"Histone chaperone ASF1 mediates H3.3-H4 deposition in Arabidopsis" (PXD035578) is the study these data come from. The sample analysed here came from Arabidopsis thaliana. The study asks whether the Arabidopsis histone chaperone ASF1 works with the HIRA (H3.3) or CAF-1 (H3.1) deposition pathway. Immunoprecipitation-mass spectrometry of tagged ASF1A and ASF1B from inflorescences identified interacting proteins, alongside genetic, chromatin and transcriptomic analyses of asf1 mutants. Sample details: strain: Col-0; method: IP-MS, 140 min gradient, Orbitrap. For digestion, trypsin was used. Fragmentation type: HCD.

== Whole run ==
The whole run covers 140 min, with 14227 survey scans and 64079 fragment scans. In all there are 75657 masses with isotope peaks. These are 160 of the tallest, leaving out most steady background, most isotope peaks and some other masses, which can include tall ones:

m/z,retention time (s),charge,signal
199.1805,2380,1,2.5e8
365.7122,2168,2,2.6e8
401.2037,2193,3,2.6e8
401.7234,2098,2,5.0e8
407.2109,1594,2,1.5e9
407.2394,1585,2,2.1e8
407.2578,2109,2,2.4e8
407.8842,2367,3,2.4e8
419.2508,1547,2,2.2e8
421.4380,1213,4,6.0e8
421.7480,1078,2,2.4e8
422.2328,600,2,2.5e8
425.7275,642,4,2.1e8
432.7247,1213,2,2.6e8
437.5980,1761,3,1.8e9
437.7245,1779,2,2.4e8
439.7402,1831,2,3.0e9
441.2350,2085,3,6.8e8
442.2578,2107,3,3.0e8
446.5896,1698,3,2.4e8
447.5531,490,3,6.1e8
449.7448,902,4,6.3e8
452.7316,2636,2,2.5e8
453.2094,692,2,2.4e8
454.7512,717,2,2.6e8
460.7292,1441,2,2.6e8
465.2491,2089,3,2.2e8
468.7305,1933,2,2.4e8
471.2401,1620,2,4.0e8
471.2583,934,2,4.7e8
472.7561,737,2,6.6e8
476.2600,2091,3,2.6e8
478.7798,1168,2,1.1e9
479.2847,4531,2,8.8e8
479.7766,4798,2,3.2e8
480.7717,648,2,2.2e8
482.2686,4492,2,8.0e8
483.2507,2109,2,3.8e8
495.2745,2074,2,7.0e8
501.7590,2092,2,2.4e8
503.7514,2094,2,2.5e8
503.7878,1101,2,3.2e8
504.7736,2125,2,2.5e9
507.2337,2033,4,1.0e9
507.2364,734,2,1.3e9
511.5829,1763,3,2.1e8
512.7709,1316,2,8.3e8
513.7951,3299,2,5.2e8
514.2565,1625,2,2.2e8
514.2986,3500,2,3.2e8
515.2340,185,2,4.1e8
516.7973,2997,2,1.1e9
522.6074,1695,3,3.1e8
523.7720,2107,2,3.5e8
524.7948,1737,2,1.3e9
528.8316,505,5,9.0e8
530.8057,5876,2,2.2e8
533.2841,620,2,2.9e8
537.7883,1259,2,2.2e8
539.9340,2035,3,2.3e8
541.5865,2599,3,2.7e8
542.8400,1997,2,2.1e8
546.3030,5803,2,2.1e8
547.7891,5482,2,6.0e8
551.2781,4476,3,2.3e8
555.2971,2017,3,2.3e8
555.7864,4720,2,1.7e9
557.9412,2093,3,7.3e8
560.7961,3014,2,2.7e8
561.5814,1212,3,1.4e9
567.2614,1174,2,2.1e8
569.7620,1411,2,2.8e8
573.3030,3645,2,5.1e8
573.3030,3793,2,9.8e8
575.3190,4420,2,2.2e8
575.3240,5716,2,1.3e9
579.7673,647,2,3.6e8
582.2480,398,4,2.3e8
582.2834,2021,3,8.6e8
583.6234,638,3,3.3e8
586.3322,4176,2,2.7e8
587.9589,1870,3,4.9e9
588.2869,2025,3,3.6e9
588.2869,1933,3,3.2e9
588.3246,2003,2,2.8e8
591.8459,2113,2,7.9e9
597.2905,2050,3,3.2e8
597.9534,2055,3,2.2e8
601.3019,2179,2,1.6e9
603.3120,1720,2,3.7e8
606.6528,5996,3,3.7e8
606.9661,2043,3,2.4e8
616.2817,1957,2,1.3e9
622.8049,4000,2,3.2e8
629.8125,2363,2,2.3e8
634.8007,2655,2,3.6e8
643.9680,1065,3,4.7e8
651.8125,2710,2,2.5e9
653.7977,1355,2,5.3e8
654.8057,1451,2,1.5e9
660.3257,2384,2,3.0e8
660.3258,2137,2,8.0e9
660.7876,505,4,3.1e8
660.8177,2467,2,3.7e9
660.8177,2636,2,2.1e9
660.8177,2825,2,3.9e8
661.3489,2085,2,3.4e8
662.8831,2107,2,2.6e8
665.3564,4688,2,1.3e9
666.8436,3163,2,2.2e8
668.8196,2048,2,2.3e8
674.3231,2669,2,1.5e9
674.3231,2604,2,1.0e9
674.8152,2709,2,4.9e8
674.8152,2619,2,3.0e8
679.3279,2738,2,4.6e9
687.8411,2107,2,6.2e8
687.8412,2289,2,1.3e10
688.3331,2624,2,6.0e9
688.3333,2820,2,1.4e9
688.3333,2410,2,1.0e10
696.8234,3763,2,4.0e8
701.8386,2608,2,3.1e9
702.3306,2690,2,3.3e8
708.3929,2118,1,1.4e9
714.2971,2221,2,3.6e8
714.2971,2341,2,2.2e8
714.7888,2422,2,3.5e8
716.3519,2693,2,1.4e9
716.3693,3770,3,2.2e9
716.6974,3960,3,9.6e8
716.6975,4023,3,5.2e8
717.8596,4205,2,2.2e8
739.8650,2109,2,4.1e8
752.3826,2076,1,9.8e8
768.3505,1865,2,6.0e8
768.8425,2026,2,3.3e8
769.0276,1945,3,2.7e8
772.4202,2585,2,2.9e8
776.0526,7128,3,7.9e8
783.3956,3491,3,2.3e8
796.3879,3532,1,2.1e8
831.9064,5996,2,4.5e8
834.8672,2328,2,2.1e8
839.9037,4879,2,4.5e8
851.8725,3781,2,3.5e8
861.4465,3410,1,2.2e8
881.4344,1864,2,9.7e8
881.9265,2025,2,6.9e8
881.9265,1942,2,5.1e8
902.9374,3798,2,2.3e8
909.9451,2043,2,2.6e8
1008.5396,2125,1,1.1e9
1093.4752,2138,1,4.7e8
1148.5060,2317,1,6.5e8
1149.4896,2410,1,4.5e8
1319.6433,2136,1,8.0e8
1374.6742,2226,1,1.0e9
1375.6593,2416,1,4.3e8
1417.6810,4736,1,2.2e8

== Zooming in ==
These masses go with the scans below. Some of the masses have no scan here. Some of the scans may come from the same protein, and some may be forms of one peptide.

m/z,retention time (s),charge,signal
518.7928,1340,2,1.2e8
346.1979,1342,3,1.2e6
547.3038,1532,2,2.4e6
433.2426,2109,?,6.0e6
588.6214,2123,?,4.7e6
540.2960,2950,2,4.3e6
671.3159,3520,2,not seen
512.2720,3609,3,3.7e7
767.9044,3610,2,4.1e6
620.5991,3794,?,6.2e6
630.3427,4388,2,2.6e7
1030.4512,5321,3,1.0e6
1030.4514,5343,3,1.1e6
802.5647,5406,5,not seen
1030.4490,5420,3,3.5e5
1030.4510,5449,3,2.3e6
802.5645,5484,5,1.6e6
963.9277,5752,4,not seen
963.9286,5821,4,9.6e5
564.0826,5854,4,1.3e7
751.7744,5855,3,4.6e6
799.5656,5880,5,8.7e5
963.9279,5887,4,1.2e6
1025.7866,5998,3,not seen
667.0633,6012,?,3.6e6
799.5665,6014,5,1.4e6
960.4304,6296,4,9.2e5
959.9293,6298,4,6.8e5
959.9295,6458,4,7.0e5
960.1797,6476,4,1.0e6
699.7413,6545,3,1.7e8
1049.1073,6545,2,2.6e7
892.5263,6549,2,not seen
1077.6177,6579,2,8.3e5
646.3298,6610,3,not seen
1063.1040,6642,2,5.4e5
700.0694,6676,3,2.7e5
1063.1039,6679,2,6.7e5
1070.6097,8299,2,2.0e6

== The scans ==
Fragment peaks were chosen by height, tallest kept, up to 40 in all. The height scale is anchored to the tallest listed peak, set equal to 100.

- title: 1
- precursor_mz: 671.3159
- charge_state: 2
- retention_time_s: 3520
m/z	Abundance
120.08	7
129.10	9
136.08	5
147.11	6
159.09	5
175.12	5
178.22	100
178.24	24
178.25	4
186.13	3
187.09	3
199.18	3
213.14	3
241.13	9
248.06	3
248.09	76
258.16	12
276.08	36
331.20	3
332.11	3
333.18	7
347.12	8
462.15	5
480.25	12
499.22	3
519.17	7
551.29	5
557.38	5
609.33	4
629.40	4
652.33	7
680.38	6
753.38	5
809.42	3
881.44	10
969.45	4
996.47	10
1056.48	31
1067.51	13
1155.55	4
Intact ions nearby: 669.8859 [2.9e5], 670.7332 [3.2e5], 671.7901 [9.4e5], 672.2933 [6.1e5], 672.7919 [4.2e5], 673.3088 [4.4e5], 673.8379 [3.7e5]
Ions assigned:
175.12  y1+
609.33  y5+
680.38  y6+
809.42  y7+
969.45  y8+
1056.48  y9+
1155.55  y10+
258.16  a2+
136.08  imm Y
159.09  imm W
Candidates, best first:
* WVSC[+57.0215]EAGTYIR (high)
Source protein: H/ACA ribonucleoprotein complex subunit 4 (CBF5, Q9LD90)

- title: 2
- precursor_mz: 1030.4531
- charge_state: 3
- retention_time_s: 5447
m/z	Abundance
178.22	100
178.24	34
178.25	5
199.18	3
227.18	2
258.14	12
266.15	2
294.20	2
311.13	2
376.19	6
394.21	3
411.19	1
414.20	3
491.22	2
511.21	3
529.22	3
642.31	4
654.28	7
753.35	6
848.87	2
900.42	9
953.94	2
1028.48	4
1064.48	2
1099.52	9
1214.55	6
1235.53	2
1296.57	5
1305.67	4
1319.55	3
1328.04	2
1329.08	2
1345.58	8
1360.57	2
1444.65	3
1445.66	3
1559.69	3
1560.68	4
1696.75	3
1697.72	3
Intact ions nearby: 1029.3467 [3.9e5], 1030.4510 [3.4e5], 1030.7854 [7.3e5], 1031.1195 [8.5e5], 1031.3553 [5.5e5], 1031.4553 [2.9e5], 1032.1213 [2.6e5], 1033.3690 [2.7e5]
Ions assigned:
376.19  y3+
491.22  y4+
654.28  y5+
753.35  y6+
900.42  y7+
1028.48  y8+
1099.52  y9+
1214.55  y10+
1345.58  y11+
1444.65  y12+
1559.69  y13+
1696.75  y14+
848.87  y14++
258.14  b3+
414.20  int LGEN
1445.66  y12+ M+1
Candidates, best first:
* SGILGENNNM[+15.9949]VTM[+15.9949]HDVMDAQFVYDNSR (high)
Source protein: H/ACA ribonucleoprotein complex subunit 4 (CBF5, Q9LD90)

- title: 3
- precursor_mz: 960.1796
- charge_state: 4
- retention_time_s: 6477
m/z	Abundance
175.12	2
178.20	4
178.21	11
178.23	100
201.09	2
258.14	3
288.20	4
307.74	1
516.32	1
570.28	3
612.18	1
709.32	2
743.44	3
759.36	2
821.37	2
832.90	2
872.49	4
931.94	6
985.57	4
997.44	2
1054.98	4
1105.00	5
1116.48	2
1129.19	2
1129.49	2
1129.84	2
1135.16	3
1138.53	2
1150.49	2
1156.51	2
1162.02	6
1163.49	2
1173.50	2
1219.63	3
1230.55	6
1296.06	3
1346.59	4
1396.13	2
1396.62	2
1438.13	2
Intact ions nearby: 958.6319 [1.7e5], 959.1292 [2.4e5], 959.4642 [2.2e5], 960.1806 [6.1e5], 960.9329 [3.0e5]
Ions assigned:
175.12  y1+
288.20  y2+
570.28  y9++
709.32  y11++
931.94  y15++
1054.98  y17++
1162.02  y19++
1230.55  y20++
1296.06  y21++
1346.59  y22++
1396.13  y23++
258.14  b3+
1129.49  b30+++
Candidates, best first:
* SGILGENNNM[+15.9949]VTMHDVMDAQFVYDNSRDESYLR at M+1 (fairly high)
Source protein: H/ACA ribonucleoprotein complex subunit 4 (CBF5, Q9LD90)

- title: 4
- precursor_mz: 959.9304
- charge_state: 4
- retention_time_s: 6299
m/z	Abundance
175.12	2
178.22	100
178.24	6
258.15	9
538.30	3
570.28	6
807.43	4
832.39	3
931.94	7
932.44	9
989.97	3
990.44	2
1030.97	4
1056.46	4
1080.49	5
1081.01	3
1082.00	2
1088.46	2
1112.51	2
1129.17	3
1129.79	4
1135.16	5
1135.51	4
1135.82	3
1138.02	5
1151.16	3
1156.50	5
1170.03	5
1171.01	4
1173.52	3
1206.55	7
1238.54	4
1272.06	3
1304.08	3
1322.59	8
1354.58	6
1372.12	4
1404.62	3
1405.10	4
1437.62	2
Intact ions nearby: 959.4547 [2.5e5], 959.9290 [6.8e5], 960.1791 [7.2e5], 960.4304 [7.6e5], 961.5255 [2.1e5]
Ions assigned:
175.12  y1+
538.30  y4+
570.28  y9++
832.39  y13++
931.94  y15++
1112.51  y18++
1170.03  y19++
1238.54  y20++
1304.08  y21++
1354.58  y22++
258.15  b3+
1138.02  y19-CH4SO++
1206.55  y20-CH4SO++
1272.06  y21-CH4SO++
1322.59  y22-CH4SO++
932.44  y15++ M+1
Candidates, best first:
* SGILGENNNMVTMHDVM[+15.9949]DAQFVYDNSRDESYLR (fairly high)
Source protein: H/ACA ribonucleoprotein complex subunit 4 (CBF5, Q9LD90)

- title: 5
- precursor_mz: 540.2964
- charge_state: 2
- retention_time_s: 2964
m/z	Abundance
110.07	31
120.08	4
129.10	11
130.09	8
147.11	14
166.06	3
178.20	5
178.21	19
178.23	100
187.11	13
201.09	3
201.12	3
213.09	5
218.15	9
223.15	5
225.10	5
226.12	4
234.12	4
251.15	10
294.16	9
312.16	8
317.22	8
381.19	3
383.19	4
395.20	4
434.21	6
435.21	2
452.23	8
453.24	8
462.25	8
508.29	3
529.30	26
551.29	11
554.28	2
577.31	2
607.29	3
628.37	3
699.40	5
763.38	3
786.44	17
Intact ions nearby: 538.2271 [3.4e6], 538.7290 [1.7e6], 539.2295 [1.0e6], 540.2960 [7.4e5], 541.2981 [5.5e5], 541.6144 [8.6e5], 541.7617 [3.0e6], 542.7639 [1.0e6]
Ions assigned:
147.11  y1+
218.15  y2+
317.22  y3+
529.30  y5+
628.37  y6+
699.40  y7+
786.44  y8+
462.25  y9++
294.16  b2+
381.19  b3+
452.23  b4+
551.29  b5+
763.38  b7+
130.09  y1-NH3+
201.12  y2-NH3+
453.24  y9-H2O++
434.21  b4-H2O+
129.10  a1+
213.09  int PD
225.10  int HS
312.16  int VPD
383.19  int AVPD
395.20  int HSAV
110.07  imm H
Candidates, best first:
* [+43.0058]-LHSAVPDVAK (fairly high)
Source protein: H/ACA ribonucleoprotein complex subunit 4 (CBF5, Q9LD90)

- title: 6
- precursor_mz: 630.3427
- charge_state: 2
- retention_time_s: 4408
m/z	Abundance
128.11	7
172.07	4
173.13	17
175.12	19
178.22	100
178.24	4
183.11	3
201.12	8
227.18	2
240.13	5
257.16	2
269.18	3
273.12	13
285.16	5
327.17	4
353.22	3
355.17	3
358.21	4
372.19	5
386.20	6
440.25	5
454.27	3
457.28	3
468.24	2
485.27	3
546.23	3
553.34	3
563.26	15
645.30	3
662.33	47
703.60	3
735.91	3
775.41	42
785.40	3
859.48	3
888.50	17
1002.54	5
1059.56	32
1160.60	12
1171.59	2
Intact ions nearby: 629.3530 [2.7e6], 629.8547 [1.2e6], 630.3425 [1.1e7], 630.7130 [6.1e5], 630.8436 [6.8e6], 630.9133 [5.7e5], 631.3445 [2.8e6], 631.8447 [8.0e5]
Ions assigned:
175.12  y1+
563.26  y4+
662.33  y5+
775.41  y6+
888.50  y7+
1002.54  y8+
1059.56  y9+
1160.60  y10+
201.12  b2+
372.19  b4+
485.27  b5+
273.12  y2-NH3+
386.20  y3-NH3+
546.23  y4-NH3+
645.30  y5-NH3+
183.11  b2-H2O+
240.13  b3-H2O+
468.24  b5-NH3+
173.13  a2+
457.28  a5+
172.07  int GN
227.18  int LI
285.16  int GNL
Candidates, best first:
* VTGNLIVC[+57.0215]IDR (high)
Source protein: H/ACA ribonucleoprotein complex subunit 4 (CBF5, Q9LD90)

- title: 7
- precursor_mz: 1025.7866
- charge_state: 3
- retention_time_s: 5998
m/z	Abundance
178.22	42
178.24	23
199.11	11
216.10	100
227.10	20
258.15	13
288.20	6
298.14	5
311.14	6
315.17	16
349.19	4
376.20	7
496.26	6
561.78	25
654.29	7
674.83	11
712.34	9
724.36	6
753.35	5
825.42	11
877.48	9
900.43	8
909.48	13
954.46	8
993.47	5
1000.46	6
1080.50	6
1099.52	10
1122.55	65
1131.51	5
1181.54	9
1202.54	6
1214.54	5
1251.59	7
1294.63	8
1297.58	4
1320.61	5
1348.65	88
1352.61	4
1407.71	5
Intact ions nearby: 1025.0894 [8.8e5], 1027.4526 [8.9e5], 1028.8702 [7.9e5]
Ions assigned:
376.20  y3+
654.29  y5+
753.35  y6+
900.43  y7+
1099.52  y9+
1214.54  y10+
258.15  b3+
1297.58  y11-CH4SO+
Candidates, best first:
* SGILGENNNMVTMHDVM[+15.9949]DAQFVYDNSR at M+2 (low)
* SGILGENNNMVTM[+15.9949]HDVMDAQFVYDNSR at M+2 (very low)
* SGILGENNNM[+15.9949]VTMHDVMDAQFVYDNSR at M+2 (very low)
Positional isomers that this scan does not fully resolve.
Source protein: H/ACA ribonucleoprotein complex subunit 4 (CBF5, Q9LD90), if the peptide is right

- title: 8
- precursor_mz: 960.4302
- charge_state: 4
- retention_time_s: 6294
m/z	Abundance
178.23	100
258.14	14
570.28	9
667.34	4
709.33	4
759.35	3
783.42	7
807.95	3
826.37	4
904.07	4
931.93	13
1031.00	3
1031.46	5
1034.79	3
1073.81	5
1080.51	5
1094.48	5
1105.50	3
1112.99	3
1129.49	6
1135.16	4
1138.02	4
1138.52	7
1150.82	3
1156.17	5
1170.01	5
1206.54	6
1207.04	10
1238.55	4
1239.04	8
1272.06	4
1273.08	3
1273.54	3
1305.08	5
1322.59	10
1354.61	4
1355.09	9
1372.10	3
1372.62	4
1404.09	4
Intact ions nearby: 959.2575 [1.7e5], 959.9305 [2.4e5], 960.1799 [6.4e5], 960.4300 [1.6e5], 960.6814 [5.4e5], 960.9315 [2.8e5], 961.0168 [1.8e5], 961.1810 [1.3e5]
Ions assigned:
667.34  y5+
570.28  y9++
709.33  y11++
931.93  y15++
1170.01  y19++
1238.55  y20++
1354.61  y22++
1156.17  y29+++
258.14  b3+
1129.49  b30+++
1138.02  y19-CH4SO++
1206.54  y20-CH4SO++
1322.59  y22-CH4SO++
1138.52  y19-CH4SO++ M+1
1207.04  y20-CH4SO++ M+1
1239.04  y20++ M+1
Candidates, best first:
* SGILGENNNMVTMHDVM[+15.9949]DAQFVYDNSRDESYLR at M+2 (medium)
Source protein: H/ACA ribonucleoprotein complex subunit 4 (CBF5, Q9LD90), if the peptide is right

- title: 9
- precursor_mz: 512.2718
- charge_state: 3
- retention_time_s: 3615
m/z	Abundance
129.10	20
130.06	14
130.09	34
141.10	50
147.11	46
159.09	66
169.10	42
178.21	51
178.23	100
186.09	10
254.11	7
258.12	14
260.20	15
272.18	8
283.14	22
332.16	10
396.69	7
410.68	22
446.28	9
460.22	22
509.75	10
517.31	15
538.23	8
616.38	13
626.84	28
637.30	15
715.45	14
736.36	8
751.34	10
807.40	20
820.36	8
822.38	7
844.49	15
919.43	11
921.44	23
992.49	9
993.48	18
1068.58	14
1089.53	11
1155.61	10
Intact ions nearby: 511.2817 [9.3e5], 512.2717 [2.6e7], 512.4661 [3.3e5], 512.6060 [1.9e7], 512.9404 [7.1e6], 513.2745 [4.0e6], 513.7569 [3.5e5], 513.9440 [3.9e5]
Ions assigned:
147.11  y1+
260.20  y2+
446.28  y3+
517.31  y4+
616.38  y5+
715.45  y6+
844.49  y7+
1068.58  y9+
1155.61  y10+
626.84  y11++
169.10  b2+
283.14  b3+
820.36  b8+
410.68  b8++
919.43  b9+
460.22  b9++
509.75  b10++
1089.53  b11+
129.10  y1-H2O+
130.09  y1-NH3+
141.10  a2+
186.09  int AN
258.12  int AW
538.23  int PSSHE
637.30  int PSSHEV
159.09  imm W
Candidates, best first:
* PANPSSHEVVAWIK (high)
Source protein: H/ACA ribonucleoprotein complex subunit 4 (CBF5, Q9LD90)

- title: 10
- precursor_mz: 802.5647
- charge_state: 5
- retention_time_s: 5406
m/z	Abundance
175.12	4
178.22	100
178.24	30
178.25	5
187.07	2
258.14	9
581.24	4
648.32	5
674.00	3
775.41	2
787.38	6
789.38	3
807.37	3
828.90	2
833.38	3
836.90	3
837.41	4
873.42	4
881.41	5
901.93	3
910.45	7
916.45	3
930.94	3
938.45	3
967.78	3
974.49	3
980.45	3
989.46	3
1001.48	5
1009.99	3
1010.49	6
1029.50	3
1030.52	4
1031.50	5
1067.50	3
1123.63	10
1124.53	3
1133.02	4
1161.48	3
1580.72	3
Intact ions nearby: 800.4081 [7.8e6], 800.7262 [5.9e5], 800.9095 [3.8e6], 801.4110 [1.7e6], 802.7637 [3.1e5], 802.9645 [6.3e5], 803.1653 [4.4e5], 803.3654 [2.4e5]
Ions assigned:
175.12  y1+
648.32  y10++
787.38  y12++
836.90  y13++
910.45  y14++
974.49  y15++
1009.99  y16++
1067.50  y17++
1133.02  y18++
258.14  b3+
901.93  y14-NH3++
1001.48  y16-NH3++
881.41  b9-H2O+
837.41  y13++ M+1
1010.49  y16++ M+1
Candidates, best first:
* SGILGENNNM[+15.9949]VTM[+15.9949]HDVMDAQFVYDNSRDESYLRR (medium)
* SGILGENNNMVTM[+15.9949]HDVM[+15.9949]DAQFVYDNSRDESYLRR (very low)
* SGILGENNNM[+15.9949]VTMHDVM[+15.9949]DAQFVYDNSRDESYLRR (very low)
Positional isomers that this scan does not fully resolve.
Source protein: H/ACA ribonucleoprotein complex subunit 4 (CBF5, Q9LD90)

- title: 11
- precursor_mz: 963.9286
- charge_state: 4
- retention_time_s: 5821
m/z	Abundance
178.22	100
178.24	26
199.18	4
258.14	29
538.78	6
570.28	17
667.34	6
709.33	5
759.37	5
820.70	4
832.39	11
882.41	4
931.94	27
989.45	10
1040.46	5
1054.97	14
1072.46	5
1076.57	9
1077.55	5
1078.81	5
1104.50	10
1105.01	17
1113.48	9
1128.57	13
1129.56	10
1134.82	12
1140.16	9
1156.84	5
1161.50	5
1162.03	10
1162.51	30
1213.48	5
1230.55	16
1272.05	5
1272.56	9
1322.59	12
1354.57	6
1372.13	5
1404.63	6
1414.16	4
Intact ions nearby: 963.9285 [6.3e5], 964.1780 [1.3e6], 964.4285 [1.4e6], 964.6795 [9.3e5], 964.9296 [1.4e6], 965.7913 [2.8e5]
Relative to scan 4, this peptide measures about 15.99 Da heavier. Shared peaks include scan 4's b3+, y9++, y13++, y15++ and y22++.
Ions assigned:
667.34  y5+
570.28  y9++
709.33  y11++
832.39  y13++
931.94  y15++
989.45  y16++
1054.97  y17++
1104.50  y18++
1162.03  y19++
1230.55  y20++
820.70  y20+++
1354.57  y22++
1161.50  y29+++
258.14  b3+
1134.82  b30+++
1322.59  y22-CH4SO++
882.41  b9-NH3+
1105.01  y18++ M+1
Candidates, best first:
* SGILGENNNM[+15.9949]VTM[+15.9949]HDVMDAQFVYDNSRDESYLR (fairly high)
Source protein: H/ACA ribonucleoprotein complex subunit 4 (CBF5, Q9LD90)

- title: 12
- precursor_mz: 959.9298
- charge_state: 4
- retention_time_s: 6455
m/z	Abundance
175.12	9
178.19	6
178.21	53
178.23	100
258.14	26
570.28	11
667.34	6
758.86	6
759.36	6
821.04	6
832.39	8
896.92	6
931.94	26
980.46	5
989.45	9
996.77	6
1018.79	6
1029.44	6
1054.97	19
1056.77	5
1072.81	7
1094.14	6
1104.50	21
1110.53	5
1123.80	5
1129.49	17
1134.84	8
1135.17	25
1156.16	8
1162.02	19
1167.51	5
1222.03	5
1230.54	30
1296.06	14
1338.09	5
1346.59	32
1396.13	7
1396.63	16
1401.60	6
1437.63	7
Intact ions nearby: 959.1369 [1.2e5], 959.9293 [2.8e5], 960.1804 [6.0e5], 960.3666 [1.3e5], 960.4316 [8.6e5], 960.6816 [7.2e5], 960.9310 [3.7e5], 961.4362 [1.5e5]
Same precursor as scan 4, but 3 min later. A modification may sit on another residue here, which would move the fragments between the two sites. Shared peaks include scan 4's b3+, y1+, y9++, y13++ and y15++.
Ions assigned:
175.12  y1+
667.34  y5+
570.28  y9++
758.86  y12++
832.39  y13++
931.94  y15++
989.45  y16++
1054.97  y17++
1104.50  y18++
1162.02  y19++
1230.54  y20++
1296.06  y21++
1346.59  y22++
1396.13  y23++
1094.14  y27+++
1156.16  y29+++
258.14  b3+
1129.49  b30+++
980.46  y16-H2O++
1222.03  y20-NH3++
1338.09  y22-NH3++
1029.44  b10-NH3+
759.36  y12++ M+1
1396.63  y23++ M+1
Candidates, best first:
* SGILGENNNM[+15.9949]VTMHDVMDAQFVYDNSRDESYLR (high)
Source protein: H/ACA ribonucleoprotein complex subunit 4 (CBF5, Q9LD90)

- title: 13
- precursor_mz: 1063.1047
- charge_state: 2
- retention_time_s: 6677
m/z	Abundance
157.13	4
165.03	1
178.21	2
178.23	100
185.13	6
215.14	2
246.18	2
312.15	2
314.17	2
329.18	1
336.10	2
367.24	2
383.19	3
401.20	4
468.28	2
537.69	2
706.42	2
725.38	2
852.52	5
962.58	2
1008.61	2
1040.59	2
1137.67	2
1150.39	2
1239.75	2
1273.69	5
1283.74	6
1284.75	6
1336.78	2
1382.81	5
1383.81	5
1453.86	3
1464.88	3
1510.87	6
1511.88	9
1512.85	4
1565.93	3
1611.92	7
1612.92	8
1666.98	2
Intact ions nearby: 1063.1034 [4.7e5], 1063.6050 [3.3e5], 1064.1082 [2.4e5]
Ions assigned:
246.18  y2+
852.52  y8+
1008.61  y9+
1283.74  y11+
1382.81  y12+
1453.86  y13+
1510.87  y14+
1611.92  y15+
185.13  b2+
314.17  b3+
401.20  b4+
1273.69  b12+
383.19  b4-H2O+
725.38  b8-H2O+
157.13  a2+
1284.75  y11+ M+1
1383.81  y12+ M+1
1511.88  y14+ M+1
1612.92  y15+ M+1
Candidates, best first:
* ALESLTGAVFQRPPLIS[+27.9949]AVK (medium)
Source protein: H/ACA ribonucleoprotein complex subunit 4 (CBF5, Q9LD90), if the peptide is right

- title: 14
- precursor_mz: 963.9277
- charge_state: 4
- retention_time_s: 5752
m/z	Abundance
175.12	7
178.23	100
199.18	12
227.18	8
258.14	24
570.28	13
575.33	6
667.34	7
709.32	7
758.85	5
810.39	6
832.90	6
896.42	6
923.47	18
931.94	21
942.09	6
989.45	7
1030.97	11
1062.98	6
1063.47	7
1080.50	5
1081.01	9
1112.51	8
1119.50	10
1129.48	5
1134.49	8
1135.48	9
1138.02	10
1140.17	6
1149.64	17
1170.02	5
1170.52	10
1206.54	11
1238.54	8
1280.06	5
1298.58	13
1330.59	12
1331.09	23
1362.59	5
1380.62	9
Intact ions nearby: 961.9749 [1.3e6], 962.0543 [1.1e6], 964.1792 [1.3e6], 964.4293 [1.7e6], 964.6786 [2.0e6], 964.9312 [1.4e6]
Same precursor as scan 11. A modification may sit on another residue here, which would move the fragments between the two sites. Shared peaks include scan 11's b3+, y5+, y9++, y11++, y15++ and y16++.
Ions assigned:
175.12  y1+
667.34  y5+
570.28  y9++
709.32  y11++
758.85  y12++
896.42  y14++
931.94  y15++
989.45  y16++
1062.98  y17++
1112.51  y18++
1170.02  y19++
1238.54  y20++
1362.59  y22++
258.14  b3+
1030.97  y17-CH4SO++
1080.50  y18-CH4SO++
1138.02  y19-CH4SO++
1206.54  y20-CH4SO++
1330.59  y22-CH4SO++
1081.01  y18-CH4SO++ M+1
1170.52  y19++ M+1
1331.09  y22-CH4SO++ M+1
Candidates, best first:
* SGILGENNNMVTM[+15.9949]HDVM[+15.9949]DAQFVYDNSRDESYLR (medium)
* SGILGENNNM[+15.9949]VTMHDVM[+15.9949]DAQFVYDNSRDESYLR (very low)
Positional isomers that this scan does not fully resolve.
Source protein: H/ACA ribonucleoprotein complex subunit 4 (CBF5, Q9LD90)

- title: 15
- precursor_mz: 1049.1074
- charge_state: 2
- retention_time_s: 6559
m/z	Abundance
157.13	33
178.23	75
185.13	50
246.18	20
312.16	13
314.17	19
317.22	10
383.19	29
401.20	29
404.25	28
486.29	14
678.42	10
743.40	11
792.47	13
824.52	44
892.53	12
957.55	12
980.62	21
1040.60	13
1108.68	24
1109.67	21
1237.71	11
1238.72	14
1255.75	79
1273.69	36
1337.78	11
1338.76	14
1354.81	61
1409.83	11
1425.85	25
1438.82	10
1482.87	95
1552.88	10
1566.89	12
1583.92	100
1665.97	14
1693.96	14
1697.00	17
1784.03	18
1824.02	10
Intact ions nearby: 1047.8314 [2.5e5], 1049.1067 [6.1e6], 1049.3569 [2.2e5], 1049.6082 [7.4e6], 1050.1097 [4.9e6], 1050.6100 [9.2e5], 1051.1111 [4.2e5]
Ions assigned:
246.18  y2+
317.22  y3+
404.25  y4+
824.52  y8+
980.62  y9+
1108.68  y10+
1255.75  y11+
1354.81  y12+
1425.85  y13+
1482.87  y14+
1583.92  y15+
792.47  y15++
1697.00  y16+
1784.03  y17+
892.53  y17++
185.13  b2+
314.17  b3+
401.20  b4+
743.40  b8+
1273.69  b12+
1693.96  b16+
1238.72  y11-NH3+
1337.78  y12-NH3+
1566.89  y15-NH3+
383.19  b4-H2O+
157.13  a2+
1665.97  a16+
1040.60  prec-NH3++
Candidates, best first:
* ALESLTGAVFQRPPLISAVK (high)
Source protein: H/ACA ribonucleoprotein complex subunit 4 (CBF5, Q9LD90)

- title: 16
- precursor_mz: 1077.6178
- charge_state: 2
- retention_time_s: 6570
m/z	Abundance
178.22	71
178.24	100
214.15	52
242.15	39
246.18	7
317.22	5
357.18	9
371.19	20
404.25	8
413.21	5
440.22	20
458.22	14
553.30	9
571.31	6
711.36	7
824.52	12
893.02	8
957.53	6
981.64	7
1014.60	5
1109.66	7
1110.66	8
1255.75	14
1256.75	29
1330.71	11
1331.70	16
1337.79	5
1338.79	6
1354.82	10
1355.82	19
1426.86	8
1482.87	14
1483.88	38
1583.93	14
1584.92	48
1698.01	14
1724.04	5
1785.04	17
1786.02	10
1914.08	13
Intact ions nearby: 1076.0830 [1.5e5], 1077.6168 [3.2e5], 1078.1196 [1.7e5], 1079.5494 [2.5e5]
Against scan 15, the neutral mass is about 57.02 Da heavier. Recurring here: that scan's y2+, y3+, y4+, y8+, y11+, y12+, y14+ and y15+. Moved by the same mass: that scan's b2+ to 242.15, b3+ to 371.19, b4+ to 458.22, b12+ to 1330.71.
Ions assigned:
246.18  y2+
317.22  y3+
404.25  y4+
824.52  y8+
1255.75  y11+
1354.82  y12+
1482.87  y14+
1583.93  y15+
242.15  b2+
371.19  b3+
458.22  b4+
571.31  b5+
1330.71  b12+
1337.79  y12-NH3+
440.22  b4-H2O+
553.30  b5-H2O+
711.36  b7-H2O+
214.15  a2+
1338.79  y12-NH3+ M+1
Candidates, best first:
* [+57.0215]-ALESLTGAVFQRPPLISAVK (medium)
Source protein: H/ACA ribonucleoprotein complex subunit 4 (CBF5, Q9LD90), if the peptide is right

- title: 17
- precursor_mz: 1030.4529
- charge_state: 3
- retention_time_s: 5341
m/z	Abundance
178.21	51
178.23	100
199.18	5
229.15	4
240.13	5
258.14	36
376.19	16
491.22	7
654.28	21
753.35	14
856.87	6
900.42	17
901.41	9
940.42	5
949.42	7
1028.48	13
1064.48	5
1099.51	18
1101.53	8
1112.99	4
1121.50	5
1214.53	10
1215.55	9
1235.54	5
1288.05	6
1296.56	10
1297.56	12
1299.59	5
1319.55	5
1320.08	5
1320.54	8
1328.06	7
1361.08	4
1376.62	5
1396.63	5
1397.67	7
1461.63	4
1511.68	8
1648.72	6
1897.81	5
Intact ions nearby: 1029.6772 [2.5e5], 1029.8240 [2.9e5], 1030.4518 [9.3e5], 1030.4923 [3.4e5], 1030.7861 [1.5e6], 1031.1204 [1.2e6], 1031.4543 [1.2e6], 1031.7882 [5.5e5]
Ions assigned:
376.19  y3+
491.22  y4+
654.28  y5+
753.35  y6+
900.42  y7+
1028.48  y8+
1099.51  y9+
856.87  y14++
258.14  b3+
1511.68  y13-CH4SO+
240.13  b3-H2O+
Candidates, best first:
* SGILGENNNM[+15.9949]VTMHDVM[+15.9949]DAQFVYDNSR (low)
* SGILGENNNMVTM[+15.9949]HDVM[+15.9949]DAQFVYDNSR (low)
Positional isomers that this scan does not fully resolve.
Source protein: H/ACA ribonucleoprotein complex subunit 4 (CBF5, Q9LD90)

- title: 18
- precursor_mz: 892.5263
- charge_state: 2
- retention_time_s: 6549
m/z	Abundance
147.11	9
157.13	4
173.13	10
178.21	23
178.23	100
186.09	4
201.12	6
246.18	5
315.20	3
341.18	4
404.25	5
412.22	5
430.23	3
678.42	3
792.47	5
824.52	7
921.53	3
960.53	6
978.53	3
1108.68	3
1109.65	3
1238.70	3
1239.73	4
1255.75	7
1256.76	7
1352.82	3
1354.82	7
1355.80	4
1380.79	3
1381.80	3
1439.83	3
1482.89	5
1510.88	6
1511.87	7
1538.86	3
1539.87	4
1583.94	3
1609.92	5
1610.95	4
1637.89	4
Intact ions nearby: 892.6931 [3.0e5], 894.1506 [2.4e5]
Against scan 15, this peptide measures about 313.16 Da lighter. Recurring here: scan 15's y2+, y4+, y8+, y10+, y11+, y12+ and y15++. Shifted by that mass: scan 15's b8+ to 430.23 (b5+ here), b12+ to 960.53 (b9+ here), b16+ to 1380.79 (b13+ here).
Ions assigned:
147.11  y1+
246.18  y2+
404.25  y4+
824.52  y8+
1108.68  y10+
1255.75  y11+
1354.82  y12+
792.47  y15++
201.12  b2+
430.23  b5+
960.53  b9+
1380.79  b13+
1538.86  b15+
341.18  b4-H2O+
412.22  b5-H2O+
173.13  a2+
1256.76  y11+ M+1
1381.80  b13+ M+1
1539.87  b15+ M+1
Candidates, best first:
* SLTGAVFQRPPLISAVK (high)
Source protein: H/ACA ribonucleoprotein complex subunit 4 (CBF5, Q9LD90)

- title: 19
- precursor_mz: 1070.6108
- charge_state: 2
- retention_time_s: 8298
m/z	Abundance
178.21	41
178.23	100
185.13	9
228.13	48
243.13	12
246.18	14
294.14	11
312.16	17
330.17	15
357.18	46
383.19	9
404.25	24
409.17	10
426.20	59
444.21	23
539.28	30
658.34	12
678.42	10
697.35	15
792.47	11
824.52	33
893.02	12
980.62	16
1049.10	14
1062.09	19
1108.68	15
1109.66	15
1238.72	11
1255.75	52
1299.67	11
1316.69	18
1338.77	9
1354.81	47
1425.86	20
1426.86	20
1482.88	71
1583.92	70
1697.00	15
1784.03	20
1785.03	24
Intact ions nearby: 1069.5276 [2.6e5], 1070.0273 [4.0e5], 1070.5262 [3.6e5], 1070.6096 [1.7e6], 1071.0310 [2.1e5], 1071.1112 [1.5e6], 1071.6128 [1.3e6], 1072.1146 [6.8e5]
Relative to scan 15, this peptide measures about 43.01 Da heavier. The peaks in common include that scan's y11+, y12+, y13+, y14+, y15+, y15++, y16+ and y17+. Moved by the same mass: scan 15's b2+ to 228.13, b3+ to 357.18, b4+ to 444.21, b12+ to 1316.69.
Ions assigned:
246.18  y2+
404.25  y4+
824.52  y8+
980.62  y9+
1108.68  y10+
1255.75  y11+
1354.81  y12+
1425.86  y13+
1482.88  y14+
1583.92  y15+
792.47  y15++
1697.00  y16+
1784.03  y17+
228.13  b2+
357.18  b3+
444.21  b4+
658.34  b6+
1316.69  b12+
1238.72  y11-NH3+
426.20  b4-H2O+
539.28  b5-H2O+
697.35  b7-H2O+
1299.67  b12-NH3+
1062.09  prec-NH3++
243.13  int LE
312.16  int LES-H2O
330.17  int LES
1426.86  y13+ M+1
1785.03  y17+ M+1
Candidates, best first:
* [+43.0058]-ALESLTGAVFQRPPLISAVK (fairly high)
Source protein: H/ACA ribonucleoprotein complex subunit 4 (CBF5, Q9LD90)

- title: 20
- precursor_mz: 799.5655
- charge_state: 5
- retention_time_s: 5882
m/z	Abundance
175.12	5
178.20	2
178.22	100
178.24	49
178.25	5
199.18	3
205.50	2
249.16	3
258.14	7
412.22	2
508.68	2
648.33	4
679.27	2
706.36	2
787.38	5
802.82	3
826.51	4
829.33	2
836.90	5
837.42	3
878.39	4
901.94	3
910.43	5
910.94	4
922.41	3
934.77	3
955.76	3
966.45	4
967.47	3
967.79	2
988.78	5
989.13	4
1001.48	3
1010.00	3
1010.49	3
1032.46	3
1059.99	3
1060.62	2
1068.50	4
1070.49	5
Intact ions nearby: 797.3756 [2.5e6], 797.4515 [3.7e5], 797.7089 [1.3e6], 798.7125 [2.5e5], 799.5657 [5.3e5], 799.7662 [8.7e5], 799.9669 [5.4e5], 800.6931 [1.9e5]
Ions assigned:
175.12  y1+
412.22  y6++
648.33  y10++
787.38  y12++
836.90  y13++
910.43  y14++
1010.00  y16++
258.14  b3+
901.94  y14-NH3++
1001.48  y16-NH3++
Candidates, best first:
* SGILGENNNMVTMHDVM[+15.9949]DAQFVYDNSRDESYLRR at M+1 (very low)
* SGILGENNNM[+15.9949]VTMHDVMDAQFVYDNSRDESYLRR at M+1 (very low)
* SGILGENNNMVTM[+15.9949]HDVMDAQFVYDNSRDESYLRR at M+1 (very low)
Positional isomers that this scan does not fully resolve.
Source protein: H/ACA ribonucleoprotein complex subunit 4 (CBF5, Q9LD90), if the peptide is right

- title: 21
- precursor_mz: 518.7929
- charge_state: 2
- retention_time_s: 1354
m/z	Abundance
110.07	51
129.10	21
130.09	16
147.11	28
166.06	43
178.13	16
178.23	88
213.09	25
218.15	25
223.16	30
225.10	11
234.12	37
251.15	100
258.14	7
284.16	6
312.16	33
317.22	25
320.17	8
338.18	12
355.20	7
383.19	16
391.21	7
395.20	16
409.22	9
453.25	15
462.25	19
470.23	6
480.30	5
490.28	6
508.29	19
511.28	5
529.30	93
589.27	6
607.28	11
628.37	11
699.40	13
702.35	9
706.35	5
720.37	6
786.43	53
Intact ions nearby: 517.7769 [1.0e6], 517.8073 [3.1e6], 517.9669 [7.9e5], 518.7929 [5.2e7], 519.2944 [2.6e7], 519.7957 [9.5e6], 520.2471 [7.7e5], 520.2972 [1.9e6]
Compared with scan 5, this peptide measures about 43.01 Da lighter. The peaks in common include scan 5's y1+, y2+, y3+, y5+, y6+, y7+, y8+ and y9++. Moved by the same mass: that scan's b2+ to 251.15, b3+ to 338.18, b4+ to 409.22, b5+ to 508.29, b7+ to 720.37.
Ions assigned:
147.11  y1+
218.15  y2+
317.22  y3+
529.30  y5+
628.37  y6+
699.40  y7+
786.43  y8+
462.25  y9++
251.15  b2+
338.18  b3+
409.22  b4+
508.29  b5+
720.37  b7+
129.10  y1-H2O+
130.09  y1-NH3+
511.28  y5-H2O+
453.25  y9-H2O++
320.17  b3-H2O+
391.21  b4-H2O+
490.28  b5-H2O+
702.35  b7-H2O+
223.16  a2+
480.30  a5+
213.09  int PD
225.10  int HS
258.14  int SAV
312.16  int VPD
355.20  int SAVP
383.19  int AVPD
395.20  int HSAV
110.07  imm H
Candidates, best first:
* LHSAVPDVAK (high)
Source protein: H/ACA ribonucleoprotein complex subunit 4 (CBF5, Q9LD90)

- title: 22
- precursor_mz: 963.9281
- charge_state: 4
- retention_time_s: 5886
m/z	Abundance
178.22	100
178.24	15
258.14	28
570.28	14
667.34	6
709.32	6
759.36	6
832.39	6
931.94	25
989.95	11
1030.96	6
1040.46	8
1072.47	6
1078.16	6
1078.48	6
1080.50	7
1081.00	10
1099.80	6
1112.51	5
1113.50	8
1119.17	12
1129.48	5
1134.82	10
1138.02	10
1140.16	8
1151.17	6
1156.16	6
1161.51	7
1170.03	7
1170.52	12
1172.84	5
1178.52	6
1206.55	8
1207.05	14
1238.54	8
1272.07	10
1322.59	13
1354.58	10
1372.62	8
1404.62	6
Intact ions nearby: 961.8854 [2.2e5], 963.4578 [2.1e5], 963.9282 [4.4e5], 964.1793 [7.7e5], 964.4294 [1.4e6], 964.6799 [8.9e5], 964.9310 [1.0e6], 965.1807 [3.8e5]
The same precursor as scan 11. A modification may sit on another residue here, which would move the fragments between the two sites. Recurring here: that scan's b30+++, y5+, y9++, y11++, y13++, y15++, y22++ and y29+++.
Ions assigned:
667.34  y5+
570.28  y9++
709.32  y11++
832.39  y13++
931.94  y15++
1112.51  y18++
1170.03  y19++
1238.54  y20++
1354.58  y22++
1161.51  y29+++
258.14  b3+
1134.82  b30+++
1080.50  y18-CH4SO++
1138.02  y19-CH4SO++
1206.55  y20-CH4SO++
1322.59  y22-CH4SO++
1081.00  y18-CH4SO++ M+1
1207.05  y20-CH4SO++ M+1
Candidates, best first:
* SGILGENNNM[+15.9949]VTMHDVM[+15.9949]DAQFVYDNSRDESYLR (medium)
* SGILGENNNMVTM[+15.9949]HDVM[+15.9949]DAQFVYDNSRDESYLR (very low)
Positional isomers that this scan does not fully resolve.
Source protein: H/ACA ribonucleoprotein complex subunit 4 (CBF5, Q9LD90)

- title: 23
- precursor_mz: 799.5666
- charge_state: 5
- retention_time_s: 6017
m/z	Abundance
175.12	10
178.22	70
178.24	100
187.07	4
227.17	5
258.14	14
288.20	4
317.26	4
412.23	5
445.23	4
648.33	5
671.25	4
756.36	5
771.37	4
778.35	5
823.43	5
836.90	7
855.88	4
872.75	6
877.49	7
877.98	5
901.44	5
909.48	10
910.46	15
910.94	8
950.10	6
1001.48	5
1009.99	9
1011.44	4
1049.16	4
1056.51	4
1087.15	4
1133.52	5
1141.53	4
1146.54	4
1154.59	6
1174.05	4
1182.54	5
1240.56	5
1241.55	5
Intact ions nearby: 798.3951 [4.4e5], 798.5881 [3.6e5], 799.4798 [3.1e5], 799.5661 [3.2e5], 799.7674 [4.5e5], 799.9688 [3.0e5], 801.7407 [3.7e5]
Ions assigned:
175.12  y1+
823.43  y6+
412.23  y6++
648.33  y10++
836.90  y13++
1009.99  y16++
1182.54  y19++
872.75  y21+++
950.10  y23+++
258.14  b3+
778.35  y12-H2O++
901.44  y14-H2O++
1001.48  y16-NH3++
1174.05  y19-NH3++
855.88  b16-H2O++
Candidates, best first:
* SGILGENNNM[+15.9949]VTMHDVMDAQFVYDNSRDESYLRR at M+1 (very low)
* SGILGENNNMVTM[+15.9949]HDVMDAQFVYDNSRDESYLRR at M+1 (very low)
* SGILGENNNMVTMHDVM[+15.9949]DAQFVYDNSRDESYLRR at M+1 (very low)
Positional isomers that this scan does not fully resolve.
Source protein: H/ACA ribonucleoprotein complex subunit 4 (CBF5, Q9LD90)

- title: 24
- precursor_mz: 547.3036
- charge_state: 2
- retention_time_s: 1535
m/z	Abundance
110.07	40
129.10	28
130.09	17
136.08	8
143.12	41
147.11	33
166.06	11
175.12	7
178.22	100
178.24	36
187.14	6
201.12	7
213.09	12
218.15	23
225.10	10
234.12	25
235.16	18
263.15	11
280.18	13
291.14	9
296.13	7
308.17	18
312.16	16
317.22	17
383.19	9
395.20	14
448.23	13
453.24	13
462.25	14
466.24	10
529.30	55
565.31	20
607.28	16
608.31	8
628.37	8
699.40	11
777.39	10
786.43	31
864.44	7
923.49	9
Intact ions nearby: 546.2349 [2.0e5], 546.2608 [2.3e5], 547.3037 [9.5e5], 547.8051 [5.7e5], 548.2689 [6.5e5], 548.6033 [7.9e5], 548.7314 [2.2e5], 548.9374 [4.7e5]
Compared with scan 21, the neutral mass is about 57.02 Da heavier. The peaks in common include that scan's y1+, y2+, y3+, y5+, y6+, y7+, y8+ and y9++. Moved by the same mass: scan 21's b2+ to 308.17, b3+ to 395.20, b4+ to 466.24, b5+ to 565.31, b7+ to 777.39.
Ions assigned:
147.11  y1+
218.15  y2+
317.22  y3+
529.30  y5+
628.37  y6+
699.40  y7+
786.43  y8+
923.49  y9+
462.25  y9++
308.17  b2+
395.20  b3+
466.24  b4+
565.31  b5+
777.39  b7+
129.10  y1-H2O+
130.09  y1-NH3+
201.12  y2-NH3+
453.24  y9-H2O++
448.23  b4-H2O+
143.12  a1+
280.18  a2+
213.09  int PD
225.10  int HS
296.13  int HSA
312.16  int VPD
383.19  int AVPD
110.07  imm H
Candidates, best first:
* [+57.0215]-LHSAVPDVAK (fairly high)
Source protein: H/ACA ribonucleoprotein complex subunit 4 (CBF5, Q9LD90)

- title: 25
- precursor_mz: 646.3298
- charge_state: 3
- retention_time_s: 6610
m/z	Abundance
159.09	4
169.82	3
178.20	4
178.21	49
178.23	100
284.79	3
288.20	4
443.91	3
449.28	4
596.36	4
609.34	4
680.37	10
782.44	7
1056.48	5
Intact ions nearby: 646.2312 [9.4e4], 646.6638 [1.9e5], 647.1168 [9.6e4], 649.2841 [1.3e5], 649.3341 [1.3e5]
Against scan 1, this peptide measures about 595.35 Da heavier. Recurring here: scan 1's y5+, y6+ and y9+.
Ions assigned:
288.20  y2+
609.34  y5+
680.37  y6+
1056.48  y9+
596.36  b5+
782.44  b6+
159.09  imm W
Candidates, best first:
* HLVVFWVSC[+57.0215]EAGTYIR (fairly high)
Source protein: H/ACA ribonucleoprotein complex subunit 4 (CBF5, Q9LD90)

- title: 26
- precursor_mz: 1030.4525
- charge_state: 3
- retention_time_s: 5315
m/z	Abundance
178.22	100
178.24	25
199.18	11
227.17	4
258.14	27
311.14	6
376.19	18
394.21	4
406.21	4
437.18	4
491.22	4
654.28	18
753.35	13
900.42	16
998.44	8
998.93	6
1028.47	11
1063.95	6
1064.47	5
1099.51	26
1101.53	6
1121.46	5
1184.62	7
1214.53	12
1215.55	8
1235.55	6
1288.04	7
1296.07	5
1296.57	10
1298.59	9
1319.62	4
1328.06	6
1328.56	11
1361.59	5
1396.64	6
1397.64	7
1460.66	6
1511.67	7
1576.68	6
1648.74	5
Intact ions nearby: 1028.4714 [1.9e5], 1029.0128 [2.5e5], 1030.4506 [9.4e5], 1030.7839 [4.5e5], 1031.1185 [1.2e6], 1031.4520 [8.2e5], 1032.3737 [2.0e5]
Ions assigned:
376.19  y3+
491.22  y4+
654.28  y5+
753.35  y6+
900.42  y7+
1028.47  y8+
1099.51  y9+
1214.53  y10+
1361.59  y11+
1460.66  y12+
258.14  b3+
1396.64  y12-CH4SO+
1511.67  y13-CH4SO+
1648.74  y14-CH4SO+
1397.64  y12-CH4SO+ M+1
Candidates, best first:
* SGILGENNNMVTM[+15.9949]HDVM[+15.9949]DAQFVYDNSR (low)
* SGILGENNNM[+15.9949]VTMHDVM[+15.9949]DAQFVYDNSR (low)
Positional isomers that this scan does not fully resolve.
Source protein: H/ACA ribonucleoprotein complex subunit 4 (CBF5, Q9LD90)

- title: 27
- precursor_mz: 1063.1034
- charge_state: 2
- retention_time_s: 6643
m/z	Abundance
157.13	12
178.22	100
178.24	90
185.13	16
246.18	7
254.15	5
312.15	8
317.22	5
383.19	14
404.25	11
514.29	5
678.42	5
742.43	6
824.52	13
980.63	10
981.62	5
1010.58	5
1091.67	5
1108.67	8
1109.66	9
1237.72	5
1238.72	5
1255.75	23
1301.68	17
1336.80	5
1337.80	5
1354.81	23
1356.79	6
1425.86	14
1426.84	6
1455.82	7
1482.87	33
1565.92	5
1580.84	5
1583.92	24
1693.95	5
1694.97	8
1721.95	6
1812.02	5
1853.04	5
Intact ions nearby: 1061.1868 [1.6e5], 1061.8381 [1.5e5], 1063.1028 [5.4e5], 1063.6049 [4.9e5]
Ions assigned:
246.18  y2+
317.22  y3+
404.25  y4+
824.52  y8+
1108.67  y10+
1255.75  y11+
1354.81  y12+
1425.86  y13+
1482.87  y14+
1583.92  y15+
1812.02  y17+
185.13  b2+
1301.68  b12+
1721.95  b16+
1238.72  y11-NH3+
1336.80  y12-H2O+
1337.80  y12-NH3+
1565.92  y15-H2O+
157.13  a2+
1693.95  a16+
Candidates, best first:
* ALES[+27.9949]LTGAVFQRPPLISAVK (very low)
* ALESLT[+27.9949]GAVFQRPPLISAVK (very low)
Positional isomers that this scan does not fully resolve.
Source protein: H/ACA ribonucleoprotein complex subunit 4 (CBF5, Q9LD90), if the peptide is right

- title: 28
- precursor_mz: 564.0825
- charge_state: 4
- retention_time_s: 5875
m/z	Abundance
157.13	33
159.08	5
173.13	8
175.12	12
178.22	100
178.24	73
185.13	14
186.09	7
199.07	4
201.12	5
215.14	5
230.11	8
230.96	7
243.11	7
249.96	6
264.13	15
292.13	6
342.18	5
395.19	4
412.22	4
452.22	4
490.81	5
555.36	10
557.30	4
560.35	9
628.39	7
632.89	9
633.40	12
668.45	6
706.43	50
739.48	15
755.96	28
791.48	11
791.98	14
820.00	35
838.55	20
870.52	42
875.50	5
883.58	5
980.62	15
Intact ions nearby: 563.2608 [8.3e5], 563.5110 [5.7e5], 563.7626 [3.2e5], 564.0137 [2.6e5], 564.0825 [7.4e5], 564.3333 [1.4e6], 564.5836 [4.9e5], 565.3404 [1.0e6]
Against scan 15, the neutral mass is about 156.10 Da heavier. Recurring here: that scan's b2+. Moved by the same mass, divided by the ion's charge: that scan's y4+ to 560.35 (y5+ here), y8+ to 980.62 (y9+ here), y15++ to 870.52 (y16++ here).
Ions assigned:
175.12  y1+
560.35  y5+
883.58  y8+
980.62  y9+
490.81  y9++
632.89  y11++
706.43  y12++
755.96  y13++
791.48  y14++
820.00  y15++
870.52  y16++
185.13  b2+
157.13  a2+
159.08  int TG
173.13  int SL-CO
201.12  int SL
215.14  int LT
230.11  int TGA
633.40  y11++ M+1
791.98  y14++ M+1
Candidates, best first:
* ALESLTGAVFQRPPLISAVKR (high)
Source protein: H/ACA ribonucleoprotein complex subunit 4 (CBF5, Q9LD90)

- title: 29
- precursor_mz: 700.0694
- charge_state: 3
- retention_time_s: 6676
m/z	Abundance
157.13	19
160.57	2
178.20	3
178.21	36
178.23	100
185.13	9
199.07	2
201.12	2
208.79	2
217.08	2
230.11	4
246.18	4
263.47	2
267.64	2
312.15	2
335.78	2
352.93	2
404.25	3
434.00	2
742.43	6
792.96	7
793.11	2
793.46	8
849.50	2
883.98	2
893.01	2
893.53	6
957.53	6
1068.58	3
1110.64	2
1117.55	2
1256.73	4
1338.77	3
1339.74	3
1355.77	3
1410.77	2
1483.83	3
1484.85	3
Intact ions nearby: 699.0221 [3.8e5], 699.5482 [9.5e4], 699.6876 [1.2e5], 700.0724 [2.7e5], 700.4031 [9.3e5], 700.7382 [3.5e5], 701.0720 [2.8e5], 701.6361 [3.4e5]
Against scan 15, the neutral mass is about 0.99 Da heavier. The peaks in common include that scan's b2+, y2+ and y4+. Shifted by that mass, divided by the ion's charge: scan 15's y11+ to 1256.73, y15++ to 792.96, y17++ to 893.01.
Ions assigned:
246.18  y2+
404.25  y4+
1256.73  y11+
742.43  y14++
792.96  y15++
849.50  y16++
893.01  y17++
957.53  y18++
185.13  b2+
1338.77  y12-NH3+
157.13  a2+
230.11  int TGA
793.46  y15++ M+1
Candidates, best first:
* ALESLTGAVFQ[+0.9840]RPPLISAVK (medium)
Source protein: H/ACA ribonucleoprotein complex subunit 4 (CBF5, Q9LD90), if the peptide is right

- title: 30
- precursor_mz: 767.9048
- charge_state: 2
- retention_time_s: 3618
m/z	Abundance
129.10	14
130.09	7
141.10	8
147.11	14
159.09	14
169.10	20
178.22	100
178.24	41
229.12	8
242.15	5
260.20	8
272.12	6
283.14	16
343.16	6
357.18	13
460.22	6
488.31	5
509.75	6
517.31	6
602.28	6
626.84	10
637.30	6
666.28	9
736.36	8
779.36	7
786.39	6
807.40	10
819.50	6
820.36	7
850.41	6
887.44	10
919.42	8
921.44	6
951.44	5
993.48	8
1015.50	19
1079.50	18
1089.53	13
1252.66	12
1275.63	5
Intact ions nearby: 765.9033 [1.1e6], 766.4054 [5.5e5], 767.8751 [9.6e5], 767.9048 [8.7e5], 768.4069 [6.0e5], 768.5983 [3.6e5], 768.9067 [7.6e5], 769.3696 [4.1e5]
Same neutral mass as scan 9, at another charge and at about the same time. The peaks in common include that scan's b9+, b9++, b10++, b11+, y1+, y2+, y4+ and y11++.
Ions assigned:
147.11  y1+
260.20  y2+
517.31  y4+
1252.66  y11+
626.84  y11++
169.10  b2+
283.14  b3+
820.36  b8+
919.42  b9+
460.22  b9++
509.75  b10++
1089.53  b11+
1275.63  b12+
129.10  y1-H2O+
130.09  y1-NH3+
141.10  a2+
272.12  int PSS
159.09  imm W
Candidates, best first:
* PANPSSHEVVAWIK (high)
Source protein: H/ACA ribonucleoprotein complex subunit 4 (CBF5, Q9LD90)

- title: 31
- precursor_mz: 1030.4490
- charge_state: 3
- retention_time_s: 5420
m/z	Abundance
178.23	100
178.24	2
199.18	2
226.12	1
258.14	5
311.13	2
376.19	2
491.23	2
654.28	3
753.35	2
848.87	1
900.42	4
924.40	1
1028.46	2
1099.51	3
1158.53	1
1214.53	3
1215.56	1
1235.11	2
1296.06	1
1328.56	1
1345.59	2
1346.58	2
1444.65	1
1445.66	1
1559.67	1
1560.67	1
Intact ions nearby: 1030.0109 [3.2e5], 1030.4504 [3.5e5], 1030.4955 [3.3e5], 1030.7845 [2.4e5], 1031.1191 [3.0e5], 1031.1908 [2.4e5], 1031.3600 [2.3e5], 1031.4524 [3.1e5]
Same precursor as scan 2 and at about the same time. Shared peaks include that scan's y7+, y8+, y9+, y10+, y11+, y12+, y13+ and y14++.
Ions assigned:
376.19  y3+
491.23  y4+
654.28  y5+
753.35  y6+
900.42  y7+
1028.46  y8+
1099.51  y9+
1214.53  y10+
1345.59  y11+
1444.65  y12+
1559.67  y13+
848.87  y14++
258.14  b3+
1328.56  y11-NH3+
1445.66  y12+ M+1
1560.67  y13+ M+1
Candidates, best first:
* SGILGENNNM[+15.9949]VTM[+15.9949]HDVMDAQFVYDNSR (high)
Source protein: H/ACA ribonucleoprotein complex subunit 4 (CBF5, Q9LD90)

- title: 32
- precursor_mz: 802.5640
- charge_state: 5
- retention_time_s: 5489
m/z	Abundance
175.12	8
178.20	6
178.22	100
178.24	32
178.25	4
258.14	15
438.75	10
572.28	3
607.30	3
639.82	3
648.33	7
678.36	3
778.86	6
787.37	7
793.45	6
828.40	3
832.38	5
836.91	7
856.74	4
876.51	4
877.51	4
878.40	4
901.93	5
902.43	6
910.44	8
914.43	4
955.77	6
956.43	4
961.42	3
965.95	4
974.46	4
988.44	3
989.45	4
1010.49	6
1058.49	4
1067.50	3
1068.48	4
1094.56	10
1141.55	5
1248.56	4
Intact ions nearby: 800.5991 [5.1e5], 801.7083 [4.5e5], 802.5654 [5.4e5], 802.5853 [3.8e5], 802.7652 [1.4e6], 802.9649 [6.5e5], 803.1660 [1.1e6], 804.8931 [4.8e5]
Ions assigned:
175.12  y1+
1094.56  y8+
648.33  y10++
787.37  y12++
836.91  y13++
910.44  y14++
607.30  y14+++
974.46  y15++
1067.50  y17++
832.38  y20+++
988.44  y24+++
258.14  b3+
639.82  y10-NH3++
778.86  y12-NH3++
828.40  y13-NH3++
901.93  y14-NH3++
965.95  y15-NH3++
1058.49  y17-H2O++
902.43  y14-NH3++ M+1
Candidates, best first:
* SGILGENNNM[+15.9949]VTMHDVM[+15.9949]DAQFVYDNSRDESYLRR (very low)
* SGILGENNNMVTM[+15.9949]HDVM[+15.9949]DAQFVYDNSRDESYLRR (very low)
* SGILGENNNM[+15.9949]VTM[+15.9949]HDVMDAQFVYDNSRDESYLRR (very low)
Positional isomers that this scan does not fully resolve.
Source protein: H/ACA ribonucleoprotein complex subunit 4 (CBF5, Q9LD90)

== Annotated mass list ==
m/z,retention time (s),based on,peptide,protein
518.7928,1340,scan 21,LHSAVPDVAK,CBF5
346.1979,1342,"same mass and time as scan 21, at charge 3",LHSAVPDVAK,CBF5
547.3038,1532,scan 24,[+57.0215]-LHSAVPDVAK,CBF5
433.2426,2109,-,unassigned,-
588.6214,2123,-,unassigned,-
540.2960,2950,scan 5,[+43.0058]-LHSAVPDVAK,CBF5
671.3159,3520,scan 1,WVSC[+57.0215]EAGTYIR,CBF5
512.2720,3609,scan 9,PANPSSHEVVAWIK,CBF5
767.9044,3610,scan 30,PANPSSHEVVAWIK,CBF5
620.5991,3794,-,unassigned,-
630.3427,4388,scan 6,VTGNLIVC[+57.0215]IDR,CBF5
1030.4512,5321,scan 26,SGILGENNNMVTM[+15.9949]HDVM[+15.9949]DAQFVYDNSR (site uncertain),CBF5
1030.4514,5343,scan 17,SGILGENNNM[+15.9949]VTMHDVM[+15.9949]DAQFVYDNSR (site uncertain),CBF5
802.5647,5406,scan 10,SGILGENNNM[+15.9949]VTM[+15.9949]HDVMDAQFVYDNSRDESYLRR (site uncertain),CBF5
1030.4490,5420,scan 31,SGILGENNNM[+15.9949]VTM[+15.9949]HDVMDAQFVYDNSR,CBF5
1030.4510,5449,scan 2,SGILGENNNM[+15.9949]VTM[+15.9949]HDVMDAQFVYDNSR,CBF5
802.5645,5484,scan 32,SGILGENNNM[+15.9949]VTMHDVM[+15.9949]DAQFVYDNSRDESYLRR (site uncertain),CBF5
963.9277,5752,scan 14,SGILGENNNMVTM[+15.9949]HDVM[+15.9949]DAQFVYDNSRDESYLR (site uncertain),CBF5
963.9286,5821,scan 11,SGILGENNNM[+15.9949]VTM[+15.9949]HDVMDAQFVYDNSRDESYLR,CBF5
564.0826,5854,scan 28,ALESLTGAVFQRPPLISAVKR,CBF5
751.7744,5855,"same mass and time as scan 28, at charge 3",ALESLTGAVFQRPPLISAVKR,CBF5
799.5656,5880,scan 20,SGILGENNNMVTMHDVM[+15.9949]DAQFVYDNSRDESYLRR at M+1 (only a guess),"CBF5, if the peptide is right"
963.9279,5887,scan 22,SGILGENNNM[+15.9949]VTMHDVM[+15.9949]DAQFVYDNSRDESYLR (site uncertain),CBF5
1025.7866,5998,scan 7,SGILGENNNMVTMHDVM[+15.9949]DAQFVYDNSR at M+2 (only a guess),"CBF5, if the peptide is right"
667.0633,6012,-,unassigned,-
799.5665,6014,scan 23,SGILGENNNM[+15.9949]VTMHDVMDAQFVYDNSRDESYLRR at M+1 (site uncertain),CBF5
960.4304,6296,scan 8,SGILGENNNMVTMHDVM[+15.9949]DAQFVYDNSRDESYLR at M+2 (uncertain),"CBF5, if the peptide is right"
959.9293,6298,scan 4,SGILGENNNMVTMHDVM[+15.9949]DAQFVYDNSRDESYLR,CBF5
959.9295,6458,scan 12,SGILGENNNM[+15.9949]VTMHDVMDAQFVYDNSRDESYLR,CBF5
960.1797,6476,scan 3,SGILGENNNM[+15.9949]VTMHDVMDAQFVYDNSRDESYLR at M+1,CBF5
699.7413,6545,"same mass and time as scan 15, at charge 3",ALESLTGAVFQRPPLISAVK,CBF5
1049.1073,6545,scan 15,ALESLTGAVFQRPPLISAVK,CBF5
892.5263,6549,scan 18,SLTGAVFQRPPLISAVK,CBF5
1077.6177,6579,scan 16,[+57.0215]-ALESLTGAVFQRPPLISAVK (uncertain),"CBF5, if the peptide is right"
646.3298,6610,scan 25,HLVVFWVSC[+57.0215]EAGTYIR,CBF5
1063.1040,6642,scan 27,ALES[+27.9949]LTGAVFQRPPLISAVK (only a guess),"CBF5, if the peptide is right"
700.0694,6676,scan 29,ALESLTGAVFQ[+0.9840]RPPLISAVK (uncertain),"CBF5, if the peptide is right"
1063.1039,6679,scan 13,ALESLTGAVFQRPPLIS[+27.9949]AVK (uncertain),"CBF5, if the peptide is right"
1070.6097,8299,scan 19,[+43.0058]-ALESLTGAVFQRPPLISAVK,CBF5

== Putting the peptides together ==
- Scans 1, 2, 3, 4, 5, 6, 9, 10, 11, 12, 14, 15, 17, 18, 19, 21, 22, 23, 24, 25, 26, 28, 30, 31 and 32: 11 peptides of H/ACA ribonucleoprotein complex subunit 4 (CBF5, Q9LD90). These scans cover residues 88-101, 119-129, 150-159, 163-183, 203-218 and 242-275 of its 565 residues. Scans 7, 8, 13, 16, 20, 27 and 29 may belong here too.